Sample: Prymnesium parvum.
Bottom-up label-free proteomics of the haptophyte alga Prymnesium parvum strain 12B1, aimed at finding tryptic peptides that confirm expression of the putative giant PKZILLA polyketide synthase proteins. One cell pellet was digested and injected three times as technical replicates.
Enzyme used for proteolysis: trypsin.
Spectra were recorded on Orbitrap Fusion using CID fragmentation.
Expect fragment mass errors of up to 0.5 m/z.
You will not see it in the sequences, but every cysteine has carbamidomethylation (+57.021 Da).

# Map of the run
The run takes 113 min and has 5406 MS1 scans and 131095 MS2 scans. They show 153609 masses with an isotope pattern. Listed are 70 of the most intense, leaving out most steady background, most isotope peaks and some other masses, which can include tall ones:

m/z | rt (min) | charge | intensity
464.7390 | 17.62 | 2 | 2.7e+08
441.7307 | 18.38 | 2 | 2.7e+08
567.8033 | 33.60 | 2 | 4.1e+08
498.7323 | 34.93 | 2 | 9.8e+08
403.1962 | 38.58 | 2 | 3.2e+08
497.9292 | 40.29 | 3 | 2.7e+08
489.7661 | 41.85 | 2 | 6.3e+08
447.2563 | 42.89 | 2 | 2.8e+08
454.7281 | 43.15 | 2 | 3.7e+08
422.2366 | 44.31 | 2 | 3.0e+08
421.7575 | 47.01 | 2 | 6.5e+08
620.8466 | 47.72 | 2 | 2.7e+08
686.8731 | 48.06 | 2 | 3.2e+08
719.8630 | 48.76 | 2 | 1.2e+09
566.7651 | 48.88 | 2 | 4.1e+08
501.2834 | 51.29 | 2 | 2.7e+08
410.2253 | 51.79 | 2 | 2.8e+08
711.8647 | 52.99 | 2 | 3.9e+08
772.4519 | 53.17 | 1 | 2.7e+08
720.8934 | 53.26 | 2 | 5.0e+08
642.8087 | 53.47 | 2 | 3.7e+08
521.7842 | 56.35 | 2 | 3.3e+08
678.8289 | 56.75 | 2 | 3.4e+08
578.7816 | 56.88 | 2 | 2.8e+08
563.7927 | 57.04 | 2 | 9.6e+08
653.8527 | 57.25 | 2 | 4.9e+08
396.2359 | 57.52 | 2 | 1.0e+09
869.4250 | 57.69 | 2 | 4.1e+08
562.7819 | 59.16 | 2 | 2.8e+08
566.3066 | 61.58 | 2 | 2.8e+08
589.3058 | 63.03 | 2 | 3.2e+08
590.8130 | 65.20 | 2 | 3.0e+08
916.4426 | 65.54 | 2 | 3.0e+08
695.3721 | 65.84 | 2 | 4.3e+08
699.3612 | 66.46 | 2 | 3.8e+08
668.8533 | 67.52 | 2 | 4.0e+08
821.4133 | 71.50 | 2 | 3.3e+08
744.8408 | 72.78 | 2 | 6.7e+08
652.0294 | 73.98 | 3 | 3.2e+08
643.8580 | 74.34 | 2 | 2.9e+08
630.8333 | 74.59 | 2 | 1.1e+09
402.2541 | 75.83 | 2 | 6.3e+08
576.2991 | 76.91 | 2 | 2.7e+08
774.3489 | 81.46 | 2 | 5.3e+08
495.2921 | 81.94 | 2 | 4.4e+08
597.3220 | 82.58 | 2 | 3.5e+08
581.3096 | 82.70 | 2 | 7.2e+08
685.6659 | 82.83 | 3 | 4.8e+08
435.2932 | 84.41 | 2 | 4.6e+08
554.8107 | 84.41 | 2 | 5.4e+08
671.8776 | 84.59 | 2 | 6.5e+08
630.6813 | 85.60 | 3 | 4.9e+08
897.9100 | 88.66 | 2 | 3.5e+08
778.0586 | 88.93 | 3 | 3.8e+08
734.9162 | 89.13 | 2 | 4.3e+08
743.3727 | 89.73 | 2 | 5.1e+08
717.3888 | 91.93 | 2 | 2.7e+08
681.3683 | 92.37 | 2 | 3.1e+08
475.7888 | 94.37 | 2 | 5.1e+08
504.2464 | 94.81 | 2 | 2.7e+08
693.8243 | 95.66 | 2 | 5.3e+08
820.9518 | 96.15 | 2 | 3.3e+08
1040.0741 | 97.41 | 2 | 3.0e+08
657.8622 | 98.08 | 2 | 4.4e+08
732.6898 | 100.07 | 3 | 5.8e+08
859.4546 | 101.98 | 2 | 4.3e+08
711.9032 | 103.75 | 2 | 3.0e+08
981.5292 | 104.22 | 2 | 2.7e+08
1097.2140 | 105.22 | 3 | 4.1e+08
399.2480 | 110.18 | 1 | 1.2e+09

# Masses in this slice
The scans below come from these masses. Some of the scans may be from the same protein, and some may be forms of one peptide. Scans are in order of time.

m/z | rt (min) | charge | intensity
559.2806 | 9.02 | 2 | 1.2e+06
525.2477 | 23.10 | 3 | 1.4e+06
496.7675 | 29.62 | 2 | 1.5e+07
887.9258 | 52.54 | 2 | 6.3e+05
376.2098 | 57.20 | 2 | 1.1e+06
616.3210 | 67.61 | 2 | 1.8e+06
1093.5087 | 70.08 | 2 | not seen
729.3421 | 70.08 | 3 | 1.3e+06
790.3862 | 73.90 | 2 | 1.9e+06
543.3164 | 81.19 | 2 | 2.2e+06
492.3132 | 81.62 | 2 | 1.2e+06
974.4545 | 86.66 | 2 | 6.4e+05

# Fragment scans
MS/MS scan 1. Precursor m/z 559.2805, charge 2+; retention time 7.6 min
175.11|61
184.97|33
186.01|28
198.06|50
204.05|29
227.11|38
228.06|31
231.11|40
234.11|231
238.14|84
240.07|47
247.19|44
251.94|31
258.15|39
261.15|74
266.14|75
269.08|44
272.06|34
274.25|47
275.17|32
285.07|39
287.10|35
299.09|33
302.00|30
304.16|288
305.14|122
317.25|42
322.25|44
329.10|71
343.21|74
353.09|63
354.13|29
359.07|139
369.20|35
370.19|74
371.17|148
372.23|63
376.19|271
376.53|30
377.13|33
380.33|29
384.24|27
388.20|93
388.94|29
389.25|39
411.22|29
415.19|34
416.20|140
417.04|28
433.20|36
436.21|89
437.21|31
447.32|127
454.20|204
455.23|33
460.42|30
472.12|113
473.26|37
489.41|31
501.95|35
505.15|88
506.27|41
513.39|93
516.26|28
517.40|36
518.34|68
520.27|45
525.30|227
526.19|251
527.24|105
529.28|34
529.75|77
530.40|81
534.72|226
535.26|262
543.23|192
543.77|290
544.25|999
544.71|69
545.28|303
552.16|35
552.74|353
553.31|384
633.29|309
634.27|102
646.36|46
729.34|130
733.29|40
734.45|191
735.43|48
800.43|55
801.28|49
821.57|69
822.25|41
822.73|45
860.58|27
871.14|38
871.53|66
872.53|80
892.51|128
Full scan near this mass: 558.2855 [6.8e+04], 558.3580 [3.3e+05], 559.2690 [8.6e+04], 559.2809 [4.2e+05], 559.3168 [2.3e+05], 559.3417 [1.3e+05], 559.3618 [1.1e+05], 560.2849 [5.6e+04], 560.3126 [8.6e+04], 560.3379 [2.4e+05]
Peak identities: nothing assigned
Ranked matches: unassigned

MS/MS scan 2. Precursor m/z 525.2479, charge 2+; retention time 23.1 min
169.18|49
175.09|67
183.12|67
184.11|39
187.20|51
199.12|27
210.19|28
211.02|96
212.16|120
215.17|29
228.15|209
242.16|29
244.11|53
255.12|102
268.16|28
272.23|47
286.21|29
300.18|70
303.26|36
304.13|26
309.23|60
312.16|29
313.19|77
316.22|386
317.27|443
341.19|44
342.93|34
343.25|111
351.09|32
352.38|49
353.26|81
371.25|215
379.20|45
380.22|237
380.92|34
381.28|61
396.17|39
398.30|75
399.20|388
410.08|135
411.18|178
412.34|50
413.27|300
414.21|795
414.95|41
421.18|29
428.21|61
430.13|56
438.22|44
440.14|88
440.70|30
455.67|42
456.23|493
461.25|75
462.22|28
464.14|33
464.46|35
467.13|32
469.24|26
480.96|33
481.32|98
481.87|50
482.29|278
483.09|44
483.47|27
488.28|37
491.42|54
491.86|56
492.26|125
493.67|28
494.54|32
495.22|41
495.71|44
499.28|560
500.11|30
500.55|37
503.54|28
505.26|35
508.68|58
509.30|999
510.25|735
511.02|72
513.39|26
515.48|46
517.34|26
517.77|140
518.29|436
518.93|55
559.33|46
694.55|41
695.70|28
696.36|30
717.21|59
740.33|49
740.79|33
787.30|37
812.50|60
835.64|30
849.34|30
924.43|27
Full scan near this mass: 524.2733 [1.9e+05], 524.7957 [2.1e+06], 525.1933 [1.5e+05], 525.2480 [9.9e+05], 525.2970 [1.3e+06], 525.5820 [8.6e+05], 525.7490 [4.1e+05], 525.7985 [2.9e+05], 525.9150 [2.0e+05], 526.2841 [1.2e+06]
Peak identities: nothing assigned
Ranked matches: no confident match

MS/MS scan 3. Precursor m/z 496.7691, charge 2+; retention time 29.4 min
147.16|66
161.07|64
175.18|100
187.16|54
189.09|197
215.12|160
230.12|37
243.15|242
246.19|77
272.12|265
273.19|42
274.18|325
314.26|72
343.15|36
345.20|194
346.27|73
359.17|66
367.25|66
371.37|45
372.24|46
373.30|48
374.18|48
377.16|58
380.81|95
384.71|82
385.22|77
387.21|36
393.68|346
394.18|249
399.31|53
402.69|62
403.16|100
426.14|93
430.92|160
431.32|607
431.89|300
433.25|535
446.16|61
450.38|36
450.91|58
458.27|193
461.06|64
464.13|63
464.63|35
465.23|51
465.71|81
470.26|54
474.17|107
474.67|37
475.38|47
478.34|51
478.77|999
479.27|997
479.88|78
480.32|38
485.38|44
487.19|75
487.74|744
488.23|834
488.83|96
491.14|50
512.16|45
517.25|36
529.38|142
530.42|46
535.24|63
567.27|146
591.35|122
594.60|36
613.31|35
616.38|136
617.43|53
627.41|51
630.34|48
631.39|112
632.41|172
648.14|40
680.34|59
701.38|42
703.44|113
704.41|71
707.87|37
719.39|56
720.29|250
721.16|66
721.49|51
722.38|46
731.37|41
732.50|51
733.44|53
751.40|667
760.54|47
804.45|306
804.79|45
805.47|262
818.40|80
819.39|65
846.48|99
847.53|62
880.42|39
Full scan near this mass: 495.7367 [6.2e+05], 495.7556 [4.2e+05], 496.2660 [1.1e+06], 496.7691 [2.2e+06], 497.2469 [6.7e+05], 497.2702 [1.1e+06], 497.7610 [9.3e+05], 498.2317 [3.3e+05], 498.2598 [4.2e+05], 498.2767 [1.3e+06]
Peak identities: 175.18 [y1], 274.18 [y2], 345.20 [y3], 458.27 [y4], 529.38 [y5], 616.38 [y6], 703.44 [y7], 804.45 [y8], 189.09 [b2], 377.16 [b4], 464.13 [b5], 535.24 [b6], 719.39 [b8], 818.40 [b9], 272.12 [b3-H2O], 359.17 [b4-H2O], 517.25 [b6-H2O], 630.34 [b7-H2O], 701.38 [b8-H2O], 161.07 [a2], 488.23 [p-H2O++], 530.42 [y5 13C], 617.43 [y6 13C]
Ranked matches:
  TSTSSALAVR (99%)
Source protein: ArsA/GET3 Anion-transporting ATPase-like domain-containing protein (AB1Y20_023638, A0AB34JGU9)

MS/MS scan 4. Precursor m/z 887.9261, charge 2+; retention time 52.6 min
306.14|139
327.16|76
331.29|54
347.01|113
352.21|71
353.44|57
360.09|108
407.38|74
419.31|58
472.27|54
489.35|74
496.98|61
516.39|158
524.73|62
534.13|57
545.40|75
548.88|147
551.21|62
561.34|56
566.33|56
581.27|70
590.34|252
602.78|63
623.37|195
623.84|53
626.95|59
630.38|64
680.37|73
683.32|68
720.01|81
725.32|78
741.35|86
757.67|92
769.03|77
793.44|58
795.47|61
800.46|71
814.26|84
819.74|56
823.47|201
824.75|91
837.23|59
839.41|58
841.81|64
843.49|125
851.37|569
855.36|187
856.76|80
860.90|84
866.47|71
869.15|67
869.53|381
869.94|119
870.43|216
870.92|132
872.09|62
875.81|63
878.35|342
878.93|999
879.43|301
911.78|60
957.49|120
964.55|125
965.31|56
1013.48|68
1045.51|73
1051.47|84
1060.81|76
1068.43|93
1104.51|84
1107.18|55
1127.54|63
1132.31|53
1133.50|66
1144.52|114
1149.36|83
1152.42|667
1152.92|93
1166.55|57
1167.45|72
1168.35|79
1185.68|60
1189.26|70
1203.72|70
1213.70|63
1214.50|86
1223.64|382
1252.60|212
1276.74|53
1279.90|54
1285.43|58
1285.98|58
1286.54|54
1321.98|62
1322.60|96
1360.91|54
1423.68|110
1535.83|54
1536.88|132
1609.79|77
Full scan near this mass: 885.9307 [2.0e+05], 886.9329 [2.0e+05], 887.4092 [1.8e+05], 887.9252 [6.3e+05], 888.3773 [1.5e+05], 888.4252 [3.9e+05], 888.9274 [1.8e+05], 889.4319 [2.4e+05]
Peak identities: nothing assigned
Ranked matches: unidentified

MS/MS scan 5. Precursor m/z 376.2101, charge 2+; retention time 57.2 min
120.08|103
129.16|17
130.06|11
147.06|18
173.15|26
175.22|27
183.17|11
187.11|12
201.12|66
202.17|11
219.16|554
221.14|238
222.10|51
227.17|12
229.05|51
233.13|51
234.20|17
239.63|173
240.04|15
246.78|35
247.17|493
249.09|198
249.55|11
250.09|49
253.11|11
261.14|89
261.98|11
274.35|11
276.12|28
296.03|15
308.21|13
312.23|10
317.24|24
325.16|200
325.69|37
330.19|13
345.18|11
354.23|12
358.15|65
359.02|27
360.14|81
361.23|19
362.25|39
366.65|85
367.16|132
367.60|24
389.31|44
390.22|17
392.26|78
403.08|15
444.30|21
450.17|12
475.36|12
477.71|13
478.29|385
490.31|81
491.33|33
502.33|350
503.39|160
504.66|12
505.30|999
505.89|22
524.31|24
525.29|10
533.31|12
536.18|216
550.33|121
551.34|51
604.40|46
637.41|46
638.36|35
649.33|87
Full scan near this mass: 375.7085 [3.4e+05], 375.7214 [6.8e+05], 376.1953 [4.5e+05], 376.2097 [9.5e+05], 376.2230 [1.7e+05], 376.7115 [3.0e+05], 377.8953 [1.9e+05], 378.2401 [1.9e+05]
Peak identities: 261.14 [y3], 392.26 [y4], 505.30 [y5], 604.40 [y6], 247.17 [b2], 360.14 [b3], 491.33 [b4], 229.05 [b2-H2O], 219.16 [a2], 367.16 [p-H2O++], 361.23 [b3 13C]
Ranked matches:
  FVLMGGK (99%)
Source protein: ArsA/GET3 Anion-transporting ATPase-like domain-containing protein (AB1Y20_023638, A0AB34JGU9)

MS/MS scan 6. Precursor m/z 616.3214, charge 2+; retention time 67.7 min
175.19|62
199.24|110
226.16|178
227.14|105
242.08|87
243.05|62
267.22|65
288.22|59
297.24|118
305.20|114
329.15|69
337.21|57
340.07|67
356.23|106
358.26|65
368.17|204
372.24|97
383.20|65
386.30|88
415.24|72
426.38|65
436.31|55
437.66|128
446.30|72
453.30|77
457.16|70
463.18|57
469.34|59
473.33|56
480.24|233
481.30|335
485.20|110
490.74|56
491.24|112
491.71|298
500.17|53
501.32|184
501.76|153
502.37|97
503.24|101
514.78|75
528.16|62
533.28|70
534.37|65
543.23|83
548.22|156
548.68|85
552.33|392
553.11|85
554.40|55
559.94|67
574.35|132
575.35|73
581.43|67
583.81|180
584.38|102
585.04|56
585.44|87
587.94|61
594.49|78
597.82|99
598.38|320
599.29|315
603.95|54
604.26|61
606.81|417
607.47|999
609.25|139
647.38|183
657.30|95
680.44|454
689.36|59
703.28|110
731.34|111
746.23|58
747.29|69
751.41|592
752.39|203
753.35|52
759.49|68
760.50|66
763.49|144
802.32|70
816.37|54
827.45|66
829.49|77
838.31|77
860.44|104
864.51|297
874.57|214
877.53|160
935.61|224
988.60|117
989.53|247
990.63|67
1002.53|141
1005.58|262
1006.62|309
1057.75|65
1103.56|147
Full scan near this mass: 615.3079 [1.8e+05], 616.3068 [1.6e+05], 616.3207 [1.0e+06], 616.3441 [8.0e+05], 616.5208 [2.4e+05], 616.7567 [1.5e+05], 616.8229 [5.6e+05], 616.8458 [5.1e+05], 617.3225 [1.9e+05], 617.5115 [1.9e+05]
Peak identities: 175.19 [y1], 480.24 [y4], 609.25 [y5], 680.44 [y6], 751.41 [y7], 864.51 [y8], 935.61 [y9], 1006.62 [y10], 226.16 [b3], 297.24 [b4], 368.17 [b5], 481.30 [b6], 552.33 [b7], 988.60 [y10-H2O], 989.53 [y10-NH3], 453.30 [a6], 607.47 [p-H2O++], 990.63 [y10-NH3 13C]
Ranked matches:
  PGAAALAAEGFTR (99%)
Source protein: ArsA/GET3 Anion-transporting ATPase-like domain-containing protein (AB1Y20_023638, A0AB34JGU9)

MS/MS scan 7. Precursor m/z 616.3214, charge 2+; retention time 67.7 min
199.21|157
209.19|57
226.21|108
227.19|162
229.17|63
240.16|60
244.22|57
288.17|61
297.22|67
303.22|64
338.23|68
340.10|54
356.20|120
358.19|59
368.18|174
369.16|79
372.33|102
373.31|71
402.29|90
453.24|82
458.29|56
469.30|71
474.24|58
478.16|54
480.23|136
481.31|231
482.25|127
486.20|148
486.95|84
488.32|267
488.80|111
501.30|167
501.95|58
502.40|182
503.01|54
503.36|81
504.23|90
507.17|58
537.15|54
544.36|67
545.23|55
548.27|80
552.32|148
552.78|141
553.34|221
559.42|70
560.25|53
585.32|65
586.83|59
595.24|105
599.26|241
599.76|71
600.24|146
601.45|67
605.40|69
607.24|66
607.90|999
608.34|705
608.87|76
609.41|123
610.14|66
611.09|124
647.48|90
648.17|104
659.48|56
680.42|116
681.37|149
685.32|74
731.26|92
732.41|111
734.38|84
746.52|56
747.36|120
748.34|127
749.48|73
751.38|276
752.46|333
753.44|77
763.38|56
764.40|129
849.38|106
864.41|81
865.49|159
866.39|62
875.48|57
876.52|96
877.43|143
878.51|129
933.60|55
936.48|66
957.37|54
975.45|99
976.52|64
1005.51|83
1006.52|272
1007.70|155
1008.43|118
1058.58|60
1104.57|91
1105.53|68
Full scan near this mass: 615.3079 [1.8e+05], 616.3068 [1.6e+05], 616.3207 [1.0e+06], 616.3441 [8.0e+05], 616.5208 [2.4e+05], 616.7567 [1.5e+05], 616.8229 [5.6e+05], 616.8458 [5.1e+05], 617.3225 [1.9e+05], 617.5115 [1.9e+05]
Same precursor as scan 6 and at about the same time. The peaks in common include that scan's b5, b6, b7, y4, y6, y7, y8 and y10.
Peak identities: 480.23 [y4], 680.42 [y6], 751.38 [y7], 864.41 [y8], 1006.52 [y10], 226.21 [b3], 297.22 [b4], 368.18 [b5], 481.31 [b6], 552.32 [b7], 752.46 [b9], 605.40 [b8-H2O], 453.24 [a6], 734.38 [b9-H2O or y7-NH3], 753.44 [b9 13C], 1007.70 [y10 13C]
Ranked matches:
  PGAAALAAEGFTR (99%)
Source protein: ArsA/GET3 Anion-transporting ATPase-like domain-containing protein (AB1Y20_023638, A0AB34JGU9)

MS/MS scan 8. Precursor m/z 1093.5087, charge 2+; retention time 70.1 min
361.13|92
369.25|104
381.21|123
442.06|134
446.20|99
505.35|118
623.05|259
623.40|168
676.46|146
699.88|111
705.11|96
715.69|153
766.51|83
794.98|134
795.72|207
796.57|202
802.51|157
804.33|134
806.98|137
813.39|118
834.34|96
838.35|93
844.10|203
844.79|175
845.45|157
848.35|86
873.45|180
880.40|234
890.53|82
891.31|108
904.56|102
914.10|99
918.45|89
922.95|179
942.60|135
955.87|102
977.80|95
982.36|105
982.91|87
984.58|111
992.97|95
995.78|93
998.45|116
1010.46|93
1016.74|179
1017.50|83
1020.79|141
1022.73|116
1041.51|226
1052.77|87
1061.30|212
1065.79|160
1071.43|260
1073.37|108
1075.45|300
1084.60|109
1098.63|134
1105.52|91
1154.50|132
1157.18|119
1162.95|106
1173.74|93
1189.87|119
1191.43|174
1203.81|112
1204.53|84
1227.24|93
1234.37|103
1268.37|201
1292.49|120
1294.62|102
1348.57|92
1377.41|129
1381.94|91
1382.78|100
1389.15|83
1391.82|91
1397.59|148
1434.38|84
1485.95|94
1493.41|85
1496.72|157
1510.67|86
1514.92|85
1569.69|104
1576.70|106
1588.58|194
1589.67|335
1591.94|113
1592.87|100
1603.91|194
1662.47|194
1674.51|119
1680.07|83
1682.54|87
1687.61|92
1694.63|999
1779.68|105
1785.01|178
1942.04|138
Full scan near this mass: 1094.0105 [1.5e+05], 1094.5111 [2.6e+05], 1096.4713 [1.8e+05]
Peak identities: 804.33 [y7], 918.45 [y8], 1292.49 [y11], 1694.63 [y15], 1382.78 [b12], 676.46 [b6 or y6], 1510.67 [y13 or b13], 1084.60 [p-H2O++]
Ranked matches:
  LHIQPSSMENMNQADTLEK (90%)
Source protein: Histone deacetylase (AB1Y20_019297, A0AB34JU83)

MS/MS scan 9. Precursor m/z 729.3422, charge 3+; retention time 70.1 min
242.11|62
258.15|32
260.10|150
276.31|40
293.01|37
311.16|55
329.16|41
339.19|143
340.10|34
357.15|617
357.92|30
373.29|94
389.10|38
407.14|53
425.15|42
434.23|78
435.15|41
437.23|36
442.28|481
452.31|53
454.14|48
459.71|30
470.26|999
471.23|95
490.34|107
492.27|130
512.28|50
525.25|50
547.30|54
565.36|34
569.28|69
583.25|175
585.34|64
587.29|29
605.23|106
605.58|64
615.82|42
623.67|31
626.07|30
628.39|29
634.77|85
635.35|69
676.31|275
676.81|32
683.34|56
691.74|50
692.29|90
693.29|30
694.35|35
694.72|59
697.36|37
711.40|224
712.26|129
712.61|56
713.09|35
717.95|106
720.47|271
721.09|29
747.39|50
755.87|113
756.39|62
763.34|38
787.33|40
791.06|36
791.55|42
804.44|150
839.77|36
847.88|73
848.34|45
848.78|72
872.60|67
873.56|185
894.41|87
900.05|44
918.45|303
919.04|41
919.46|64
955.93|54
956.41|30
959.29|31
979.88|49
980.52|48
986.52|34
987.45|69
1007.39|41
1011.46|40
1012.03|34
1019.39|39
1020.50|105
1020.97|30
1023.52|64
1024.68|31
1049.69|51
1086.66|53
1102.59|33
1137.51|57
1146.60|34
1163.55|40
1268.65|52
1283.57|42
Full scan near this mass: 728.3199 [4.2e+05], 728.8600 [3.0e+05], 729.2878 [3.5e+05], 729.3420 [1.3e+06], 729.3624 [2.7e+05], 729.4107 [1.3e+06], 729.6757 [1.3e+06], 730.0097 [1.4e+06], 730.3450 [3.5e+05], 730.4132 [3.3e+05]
Peak identities: 490.34 [y4], 605.23 [y5], 804.44 [y7], 918.45 [y8], 525.25 [y9++], 1163.55 [y10], 847.88 [y15++], 492.27 [b4], 763.34 [b7], 894.41 [b8], 1023.52 [b9], 512.28 [b9++], 1137.51 [b10], 569.28 [b10++], 1268.65 [b11], 634.77 [b11++], 955.93 [b17++], 1020.50 [b18++], 258.15 [y2-H2O], 587.29 [y5-H2O], 787.33 [y7-NH3], 373.29 [b7-H2O++], 676.31 [y6 or b6], 755.87 [y13++ or b13++], 1024.68 [b9 13C]
Ranked matches:
  LHIQPSSMENMNQADTLEK (99%)
Source protein: Histone deacetylase (AB1Y20_019297, A0AB34JU83)

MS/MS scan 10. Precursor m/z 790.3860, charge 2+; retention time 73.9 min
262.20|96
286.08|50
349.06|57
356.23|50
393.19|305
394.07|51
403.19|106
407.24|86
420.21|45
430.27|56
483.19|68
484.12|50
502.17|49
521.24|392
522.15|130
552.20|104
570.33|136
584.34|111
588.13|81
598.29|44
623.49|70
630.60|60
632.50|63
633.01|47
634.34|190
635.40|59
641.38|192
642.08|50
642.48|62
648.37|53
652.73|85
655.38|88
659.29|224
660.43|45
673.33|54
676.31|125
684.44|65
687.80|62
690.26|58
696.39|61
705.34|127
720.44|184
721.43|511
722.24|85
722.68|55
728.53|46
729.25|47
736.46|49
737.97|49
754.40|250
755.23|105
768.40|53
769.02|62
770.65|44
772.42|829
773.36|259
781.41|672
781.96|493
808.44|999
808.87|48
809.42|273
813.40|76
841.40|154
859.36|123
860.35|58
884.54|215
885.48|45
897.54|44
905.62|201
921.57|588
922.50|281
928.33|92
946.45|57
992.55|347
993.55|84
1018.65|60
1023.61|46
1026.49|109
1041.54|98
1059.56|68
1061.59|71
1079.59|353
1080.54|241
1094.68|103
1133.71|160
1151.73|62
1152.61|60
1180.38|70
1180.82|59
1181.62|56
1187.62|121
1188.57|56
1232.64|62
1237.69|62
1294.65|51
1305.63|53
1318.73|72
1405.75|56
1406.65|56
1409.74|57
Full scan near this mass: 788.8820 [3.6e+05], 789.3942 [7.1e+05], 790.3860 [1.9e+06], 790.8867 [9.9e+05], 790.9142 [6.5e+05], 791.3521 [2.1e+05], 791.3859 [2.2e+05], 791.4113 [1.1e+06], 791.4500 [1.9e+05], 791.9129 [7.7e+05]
Peak identities: 262.20 [y2], 393.19 [y3], 521.24 [y4], 634.34 [y5], 721.43 [y6], 808.44 [y7], 921.57 [y8], 992.55 [y9], 1079.59 [y10], 1237.69 [y12], 1294.65 [y13], 1409.74 [y14], 705.34 [y14++], 286.08 [b3], 659.29 [b8], 772.42 [b9], 859.36 [b10], 946.45 [b11], 1059.56 [b12], 1187.62 [b13], 1318.73 [b14], 1405.75 [b15], 1061.59 [y10-H2O], 483.19 [b6-H2O], 570.33 [b7-H2O], 641.38 [b8-H2O], 754.40 [b9-H2O], 841.40 [b10-H2O], 1041.54 [b12-H2O], 781.41 [p-H2O++], 394.07 [y3 13C], 522.15 [y4 13C], 635.40 [y5 13C], 660.43 [b8 13C], 722.24 [y6 13C], 755.23 [b9-H2O 13C], 773.36 [b9 13C], 860.35 [b10 13C], 922.50 [y8 13C], 993.55 [y9 13C], 1080.54 [y10 13C], 1188.57 [b13 13C], 1406.65 [b15 13C]
Ranked matches:
  AVDGGTSALSSLQMSR (99%)
Source protein: ArsA/GET3 Anion-transporting ATPase-like domain-containing protein (AB1Y20_023638, A0AB34JGU9)

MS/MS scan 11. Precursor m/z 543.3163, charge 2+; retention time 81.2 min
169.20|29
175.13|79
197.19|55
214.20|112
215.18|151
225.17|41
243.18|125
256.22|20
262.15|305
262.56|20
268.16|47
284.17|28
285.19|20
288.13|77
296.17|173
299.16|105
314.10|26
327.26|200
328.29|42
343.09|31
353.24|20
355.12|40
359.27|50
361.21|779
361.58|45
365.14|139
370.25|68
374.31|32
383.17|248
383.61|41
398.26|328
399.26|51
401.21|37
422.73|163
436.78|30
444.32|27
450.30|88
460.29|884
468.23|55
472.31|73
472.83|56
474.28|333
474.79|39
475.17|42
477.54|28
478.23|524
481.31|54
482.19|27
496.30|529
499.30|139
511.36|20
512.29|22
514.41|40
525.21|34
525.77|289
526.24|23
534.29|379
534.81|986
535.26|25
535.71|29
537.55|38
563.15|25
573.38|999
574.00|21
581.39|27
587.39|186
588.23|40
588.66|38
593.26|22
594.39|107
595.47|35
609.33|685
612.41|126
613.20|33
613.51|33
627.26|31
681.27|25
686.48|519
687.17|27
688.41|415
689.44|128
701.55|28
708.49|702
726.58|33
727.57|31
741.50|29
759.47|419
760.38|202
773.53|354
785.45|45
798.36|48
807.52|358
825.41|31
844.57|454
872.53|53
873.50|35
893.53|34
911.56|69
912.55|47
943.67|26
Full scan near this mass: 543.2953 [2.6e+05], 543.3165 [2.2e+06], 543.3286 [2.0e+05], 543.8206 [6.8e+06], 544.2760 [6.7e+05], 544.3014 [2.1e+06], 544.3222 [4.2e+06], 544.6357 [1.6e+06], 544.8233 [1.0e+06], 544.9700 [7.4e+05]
Peak identities: 175.13 [y1], 288.13 [y2], 359.27 [y3], 474.28 [y4], 587.39 [y5], 688.41 [y6], 759.47 [y7], 872.53 [y8], 943.67 [y9], 214.20 [b3], 327.26 [b4], 398.26 [b5], 499.30 [b6], 612.41 [b7], 911.56 [b10], 741.50 [y7-H2O], 481.31 [b6-H2O], 594.39 [b7-H2O], 893.53 [b10-H2O], 299.16 [a4], 534.81 [p-H2O++], 399.26 [b5 13C], 588.23 [y5 13C], 595.47 [b7-H2O 13C], 689.44 [y6 13C], 760.38 [y7 13C], 873.50 [y8 13C], 912.55 [b10 13C]
Ranked matches:
  AAALATLDALR (99%)
Source protein: Peptidase M41 domain-containing protein (AB1Y20_012196, A0AB34IQK0)

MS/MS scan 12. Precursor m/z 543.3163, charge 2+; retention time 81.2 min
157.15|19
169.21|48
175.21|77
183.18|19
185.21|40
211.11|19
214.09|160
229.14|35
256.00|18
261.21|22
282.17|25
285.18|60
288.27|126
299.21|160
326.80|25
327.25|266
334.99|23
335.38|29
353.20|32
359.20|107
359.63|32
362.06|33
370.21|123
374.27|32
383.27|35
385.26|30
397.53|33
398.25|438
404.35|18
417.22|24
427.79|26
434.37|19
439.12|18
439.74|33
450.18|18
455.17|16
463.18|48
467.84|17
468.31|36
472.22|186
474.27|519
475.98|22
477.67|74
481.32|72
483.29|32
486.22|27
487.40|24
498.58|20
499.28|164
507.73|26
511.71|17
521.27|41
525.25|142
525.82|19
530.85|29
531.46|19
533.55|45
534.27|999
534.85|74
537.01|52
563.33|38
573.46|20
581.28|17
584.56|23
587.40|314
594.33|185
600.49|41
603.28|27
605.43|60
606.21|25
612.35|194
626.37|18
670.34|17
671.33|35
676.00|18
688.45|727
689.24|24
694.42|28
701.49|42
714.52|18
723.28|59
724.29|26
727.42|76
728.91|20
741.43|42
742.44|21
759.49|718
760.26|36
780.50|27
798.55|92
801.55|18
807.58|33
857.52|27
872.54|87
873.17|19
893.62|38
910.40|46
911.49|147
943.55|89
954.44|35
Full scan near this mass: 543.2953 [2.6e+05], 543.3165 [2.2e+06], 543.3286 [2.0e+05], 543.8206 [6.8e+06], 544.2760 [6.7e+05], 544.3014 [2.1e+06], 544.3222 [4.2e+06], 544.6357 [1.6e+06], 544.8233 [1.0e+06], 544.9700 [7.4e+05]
The same precursor as scan 11 and at about the same time. Recurring here: scan 11's y2, y3, y4, y5, y6, y7, y8 and y9.
Peak identities: 175.21 [y1], 288.27 [y2], 359.20 [y3], 474.27 [y4], 587.40 [y5], 688.45 [y6], 759.49 [y7], 872.54 [y8], 943.55 [y9], 472.22 [y9++], 214.09 [b3], 327.25 [b4], 398.25 [b5], 499.28 [b6], 612.35 [b7], 727.42 [b8], 798.55 [b9], 911.49 [b10], 741.43 [y7-H2O], 481.32 [b6-H2O], 594.33 [b7-H2O], 780.50 [b9-H2O], 893.62 [b10-H2O], 299.21 [a4], 534.27 [p-H2O++]
Ranked matches:
  AAALATLDALR (99%)
Source protein: Peptidase M41 domain-containing protein (AB1Y20_012196, A0AB34IQK0)

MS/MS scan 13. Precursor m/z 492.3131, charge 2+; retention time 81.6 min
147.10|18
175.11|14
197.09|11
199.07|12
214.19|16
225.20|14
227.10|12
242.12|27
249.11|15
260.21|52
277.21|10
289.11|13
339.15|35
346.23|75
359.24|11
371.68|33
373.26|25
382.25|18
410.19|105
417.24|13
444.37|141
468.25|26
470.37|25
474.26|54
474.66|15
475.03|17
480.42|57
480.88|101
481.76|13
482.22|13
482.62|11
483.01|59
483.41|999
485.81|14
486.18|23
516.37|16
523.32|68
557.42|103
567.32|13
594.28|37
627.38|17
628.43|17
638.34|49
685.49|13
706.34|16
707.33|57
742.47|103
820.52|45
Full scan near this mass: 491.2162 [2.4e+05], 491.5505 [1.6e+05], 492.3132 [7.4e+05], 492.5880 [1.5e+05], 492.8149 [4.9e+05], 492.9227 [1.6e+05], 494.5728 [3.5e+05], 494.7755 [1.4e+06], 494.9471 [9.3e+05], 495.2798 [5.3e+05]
Peak identities: 260.21 [y2], 373.26 [y3], 444.37 [y4], 557.42 [y5], 742.47 [y8], 371.68 [y8++], 339.15 [b4-NH3], 410.19 [b5-NH3], 523.32 [b6-NH3], 594.28 [b7-NH3], 707.33 [b8-NH3], 820.52 [b9-NH3], 483.41 [p-H2O++]
Ranked matches:
  QLGGAIALLK (99%)
Source protein: ArsA/GET3 Anion-transporting ATPase-like domain-containing protein (AB1Y20_023638, A0AB34JGU9)

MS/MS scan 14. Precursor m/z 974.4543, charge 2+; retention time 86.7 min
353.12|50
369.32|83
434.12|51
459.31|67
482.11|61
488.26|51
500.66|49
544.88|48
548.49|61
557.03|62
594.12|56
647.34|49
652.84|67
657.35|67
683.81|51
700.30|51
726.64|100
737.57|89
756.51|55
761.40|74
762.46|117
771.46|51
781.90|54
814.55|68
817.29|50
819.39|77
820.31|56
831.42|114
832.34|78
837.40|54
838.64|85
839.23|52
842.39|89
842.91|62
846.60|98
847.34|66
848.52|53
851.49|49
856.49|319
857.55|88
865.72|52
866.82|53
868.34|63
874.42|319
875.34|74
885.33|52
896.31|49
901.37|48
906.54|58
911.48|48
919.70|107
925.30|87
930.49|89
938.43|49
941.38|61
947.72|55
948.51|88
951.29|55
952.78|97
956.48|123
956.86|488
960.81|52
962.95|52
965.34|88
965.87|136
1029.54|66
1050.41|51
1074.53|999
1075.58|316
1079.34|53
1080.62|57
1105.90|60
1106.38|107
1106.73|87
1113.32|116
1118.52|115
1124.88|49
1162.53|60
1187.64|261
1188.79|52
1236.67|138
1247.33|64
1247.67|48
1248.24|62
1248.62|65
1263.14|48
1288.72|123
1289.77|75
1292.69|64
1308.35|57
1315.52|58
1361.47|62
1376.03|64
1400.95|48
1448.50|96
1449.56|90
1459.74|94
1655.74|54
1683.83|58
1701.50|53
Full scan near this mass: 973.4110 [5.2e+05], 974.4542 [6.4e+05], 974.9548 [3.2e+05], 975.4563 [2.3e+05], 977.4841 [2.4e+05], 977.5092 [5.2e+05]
Peak identities: 647.34 [y6], 762.46 [y7], 1074.53 [y10], 1187.64 [y11], 1288.72 [y12], 761.40 [b6], 874.42 [b7], 369.32 [b3-H2O], 856.49 [b7-H2O], 1655.74 [b15-NH3], 846.60 [a7], 965.34 [p-H2O++], 857.55 [b7-H2O 13C], 875.34 [b7 13C], 1075.58 [y10 13C], 1188.79 [y11 13C], 1289.77 [y12 13C]
Ranked matches:
  EAWLCTLPSQDVGNTEK (90%)
Source protein: Nudix hydrolase domain-containing protein (AB1Y20_009399, A0AB34K1I1)

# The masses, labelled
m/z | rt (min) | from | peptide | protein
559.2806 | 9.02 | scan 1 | unassigned | -
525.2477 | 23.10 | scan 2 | unassigned | -
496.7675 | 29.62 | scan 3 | TSTSSALAVR | ArsA/GET3 Anion-transporting ATPase-like domain-containing protein (A0AB34JGU9)
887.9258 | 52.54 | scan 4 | unassigned | -
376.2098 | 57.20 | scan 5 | FVLMGGK | ArsA/GET3 Anion-transporting ATPase-like domain-containing protein (A0AB34JGU9)
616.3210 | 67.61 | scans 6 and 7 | PGAAALAAEGFTR | ArsA/GET3 Anion-transporting ATPase-like domain-containing protein (A0AB34JGU9)
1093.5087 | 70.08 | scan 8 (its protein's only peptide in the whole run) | LHIQPSSMENMNQADTLEK | Histone deacetylase (A0AB34JU83) (rests on one peptide)
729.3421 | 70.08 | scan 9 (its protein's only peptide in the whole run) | LHIQPSSMENMNQADTLEK | Histone deacetylase (A0AB34JU83) (rests on one peptide)
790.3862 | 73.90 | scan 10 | AVDGGTSALSSLQMSR | ArsA/GET3 Anion-transporting ATPase-like domain-containing protein (A0AB34JGU9)
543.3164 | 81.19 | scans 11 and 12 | AAALATLDALR | Peptidase M41 domain-containing protein (A0AB34IQK0)
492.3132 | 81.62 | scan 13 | QLGGAIALLK | ArsA/GET3 Anion-transporting ATPase-like domain-containing protein (A0AB34JGU9)
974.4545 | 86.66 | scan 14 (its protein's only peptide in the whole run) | EAWLCTLPSQDVGNTEK | Nudix hydrolase domain-containing protein (A0AB34K1I1) (rests on one peptide)

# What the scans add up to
- Scans 3, 5, 6, 7, 10 and 13: 5 peptides of ArsA/GET3 Anion-transporting ATPase-like domain-containing protein (AB1Y20_023638, A0AB34JGU9). These scans cover residues 73-82, 203-215, 249-258, 358-373 and 414-420 of its 747 residues.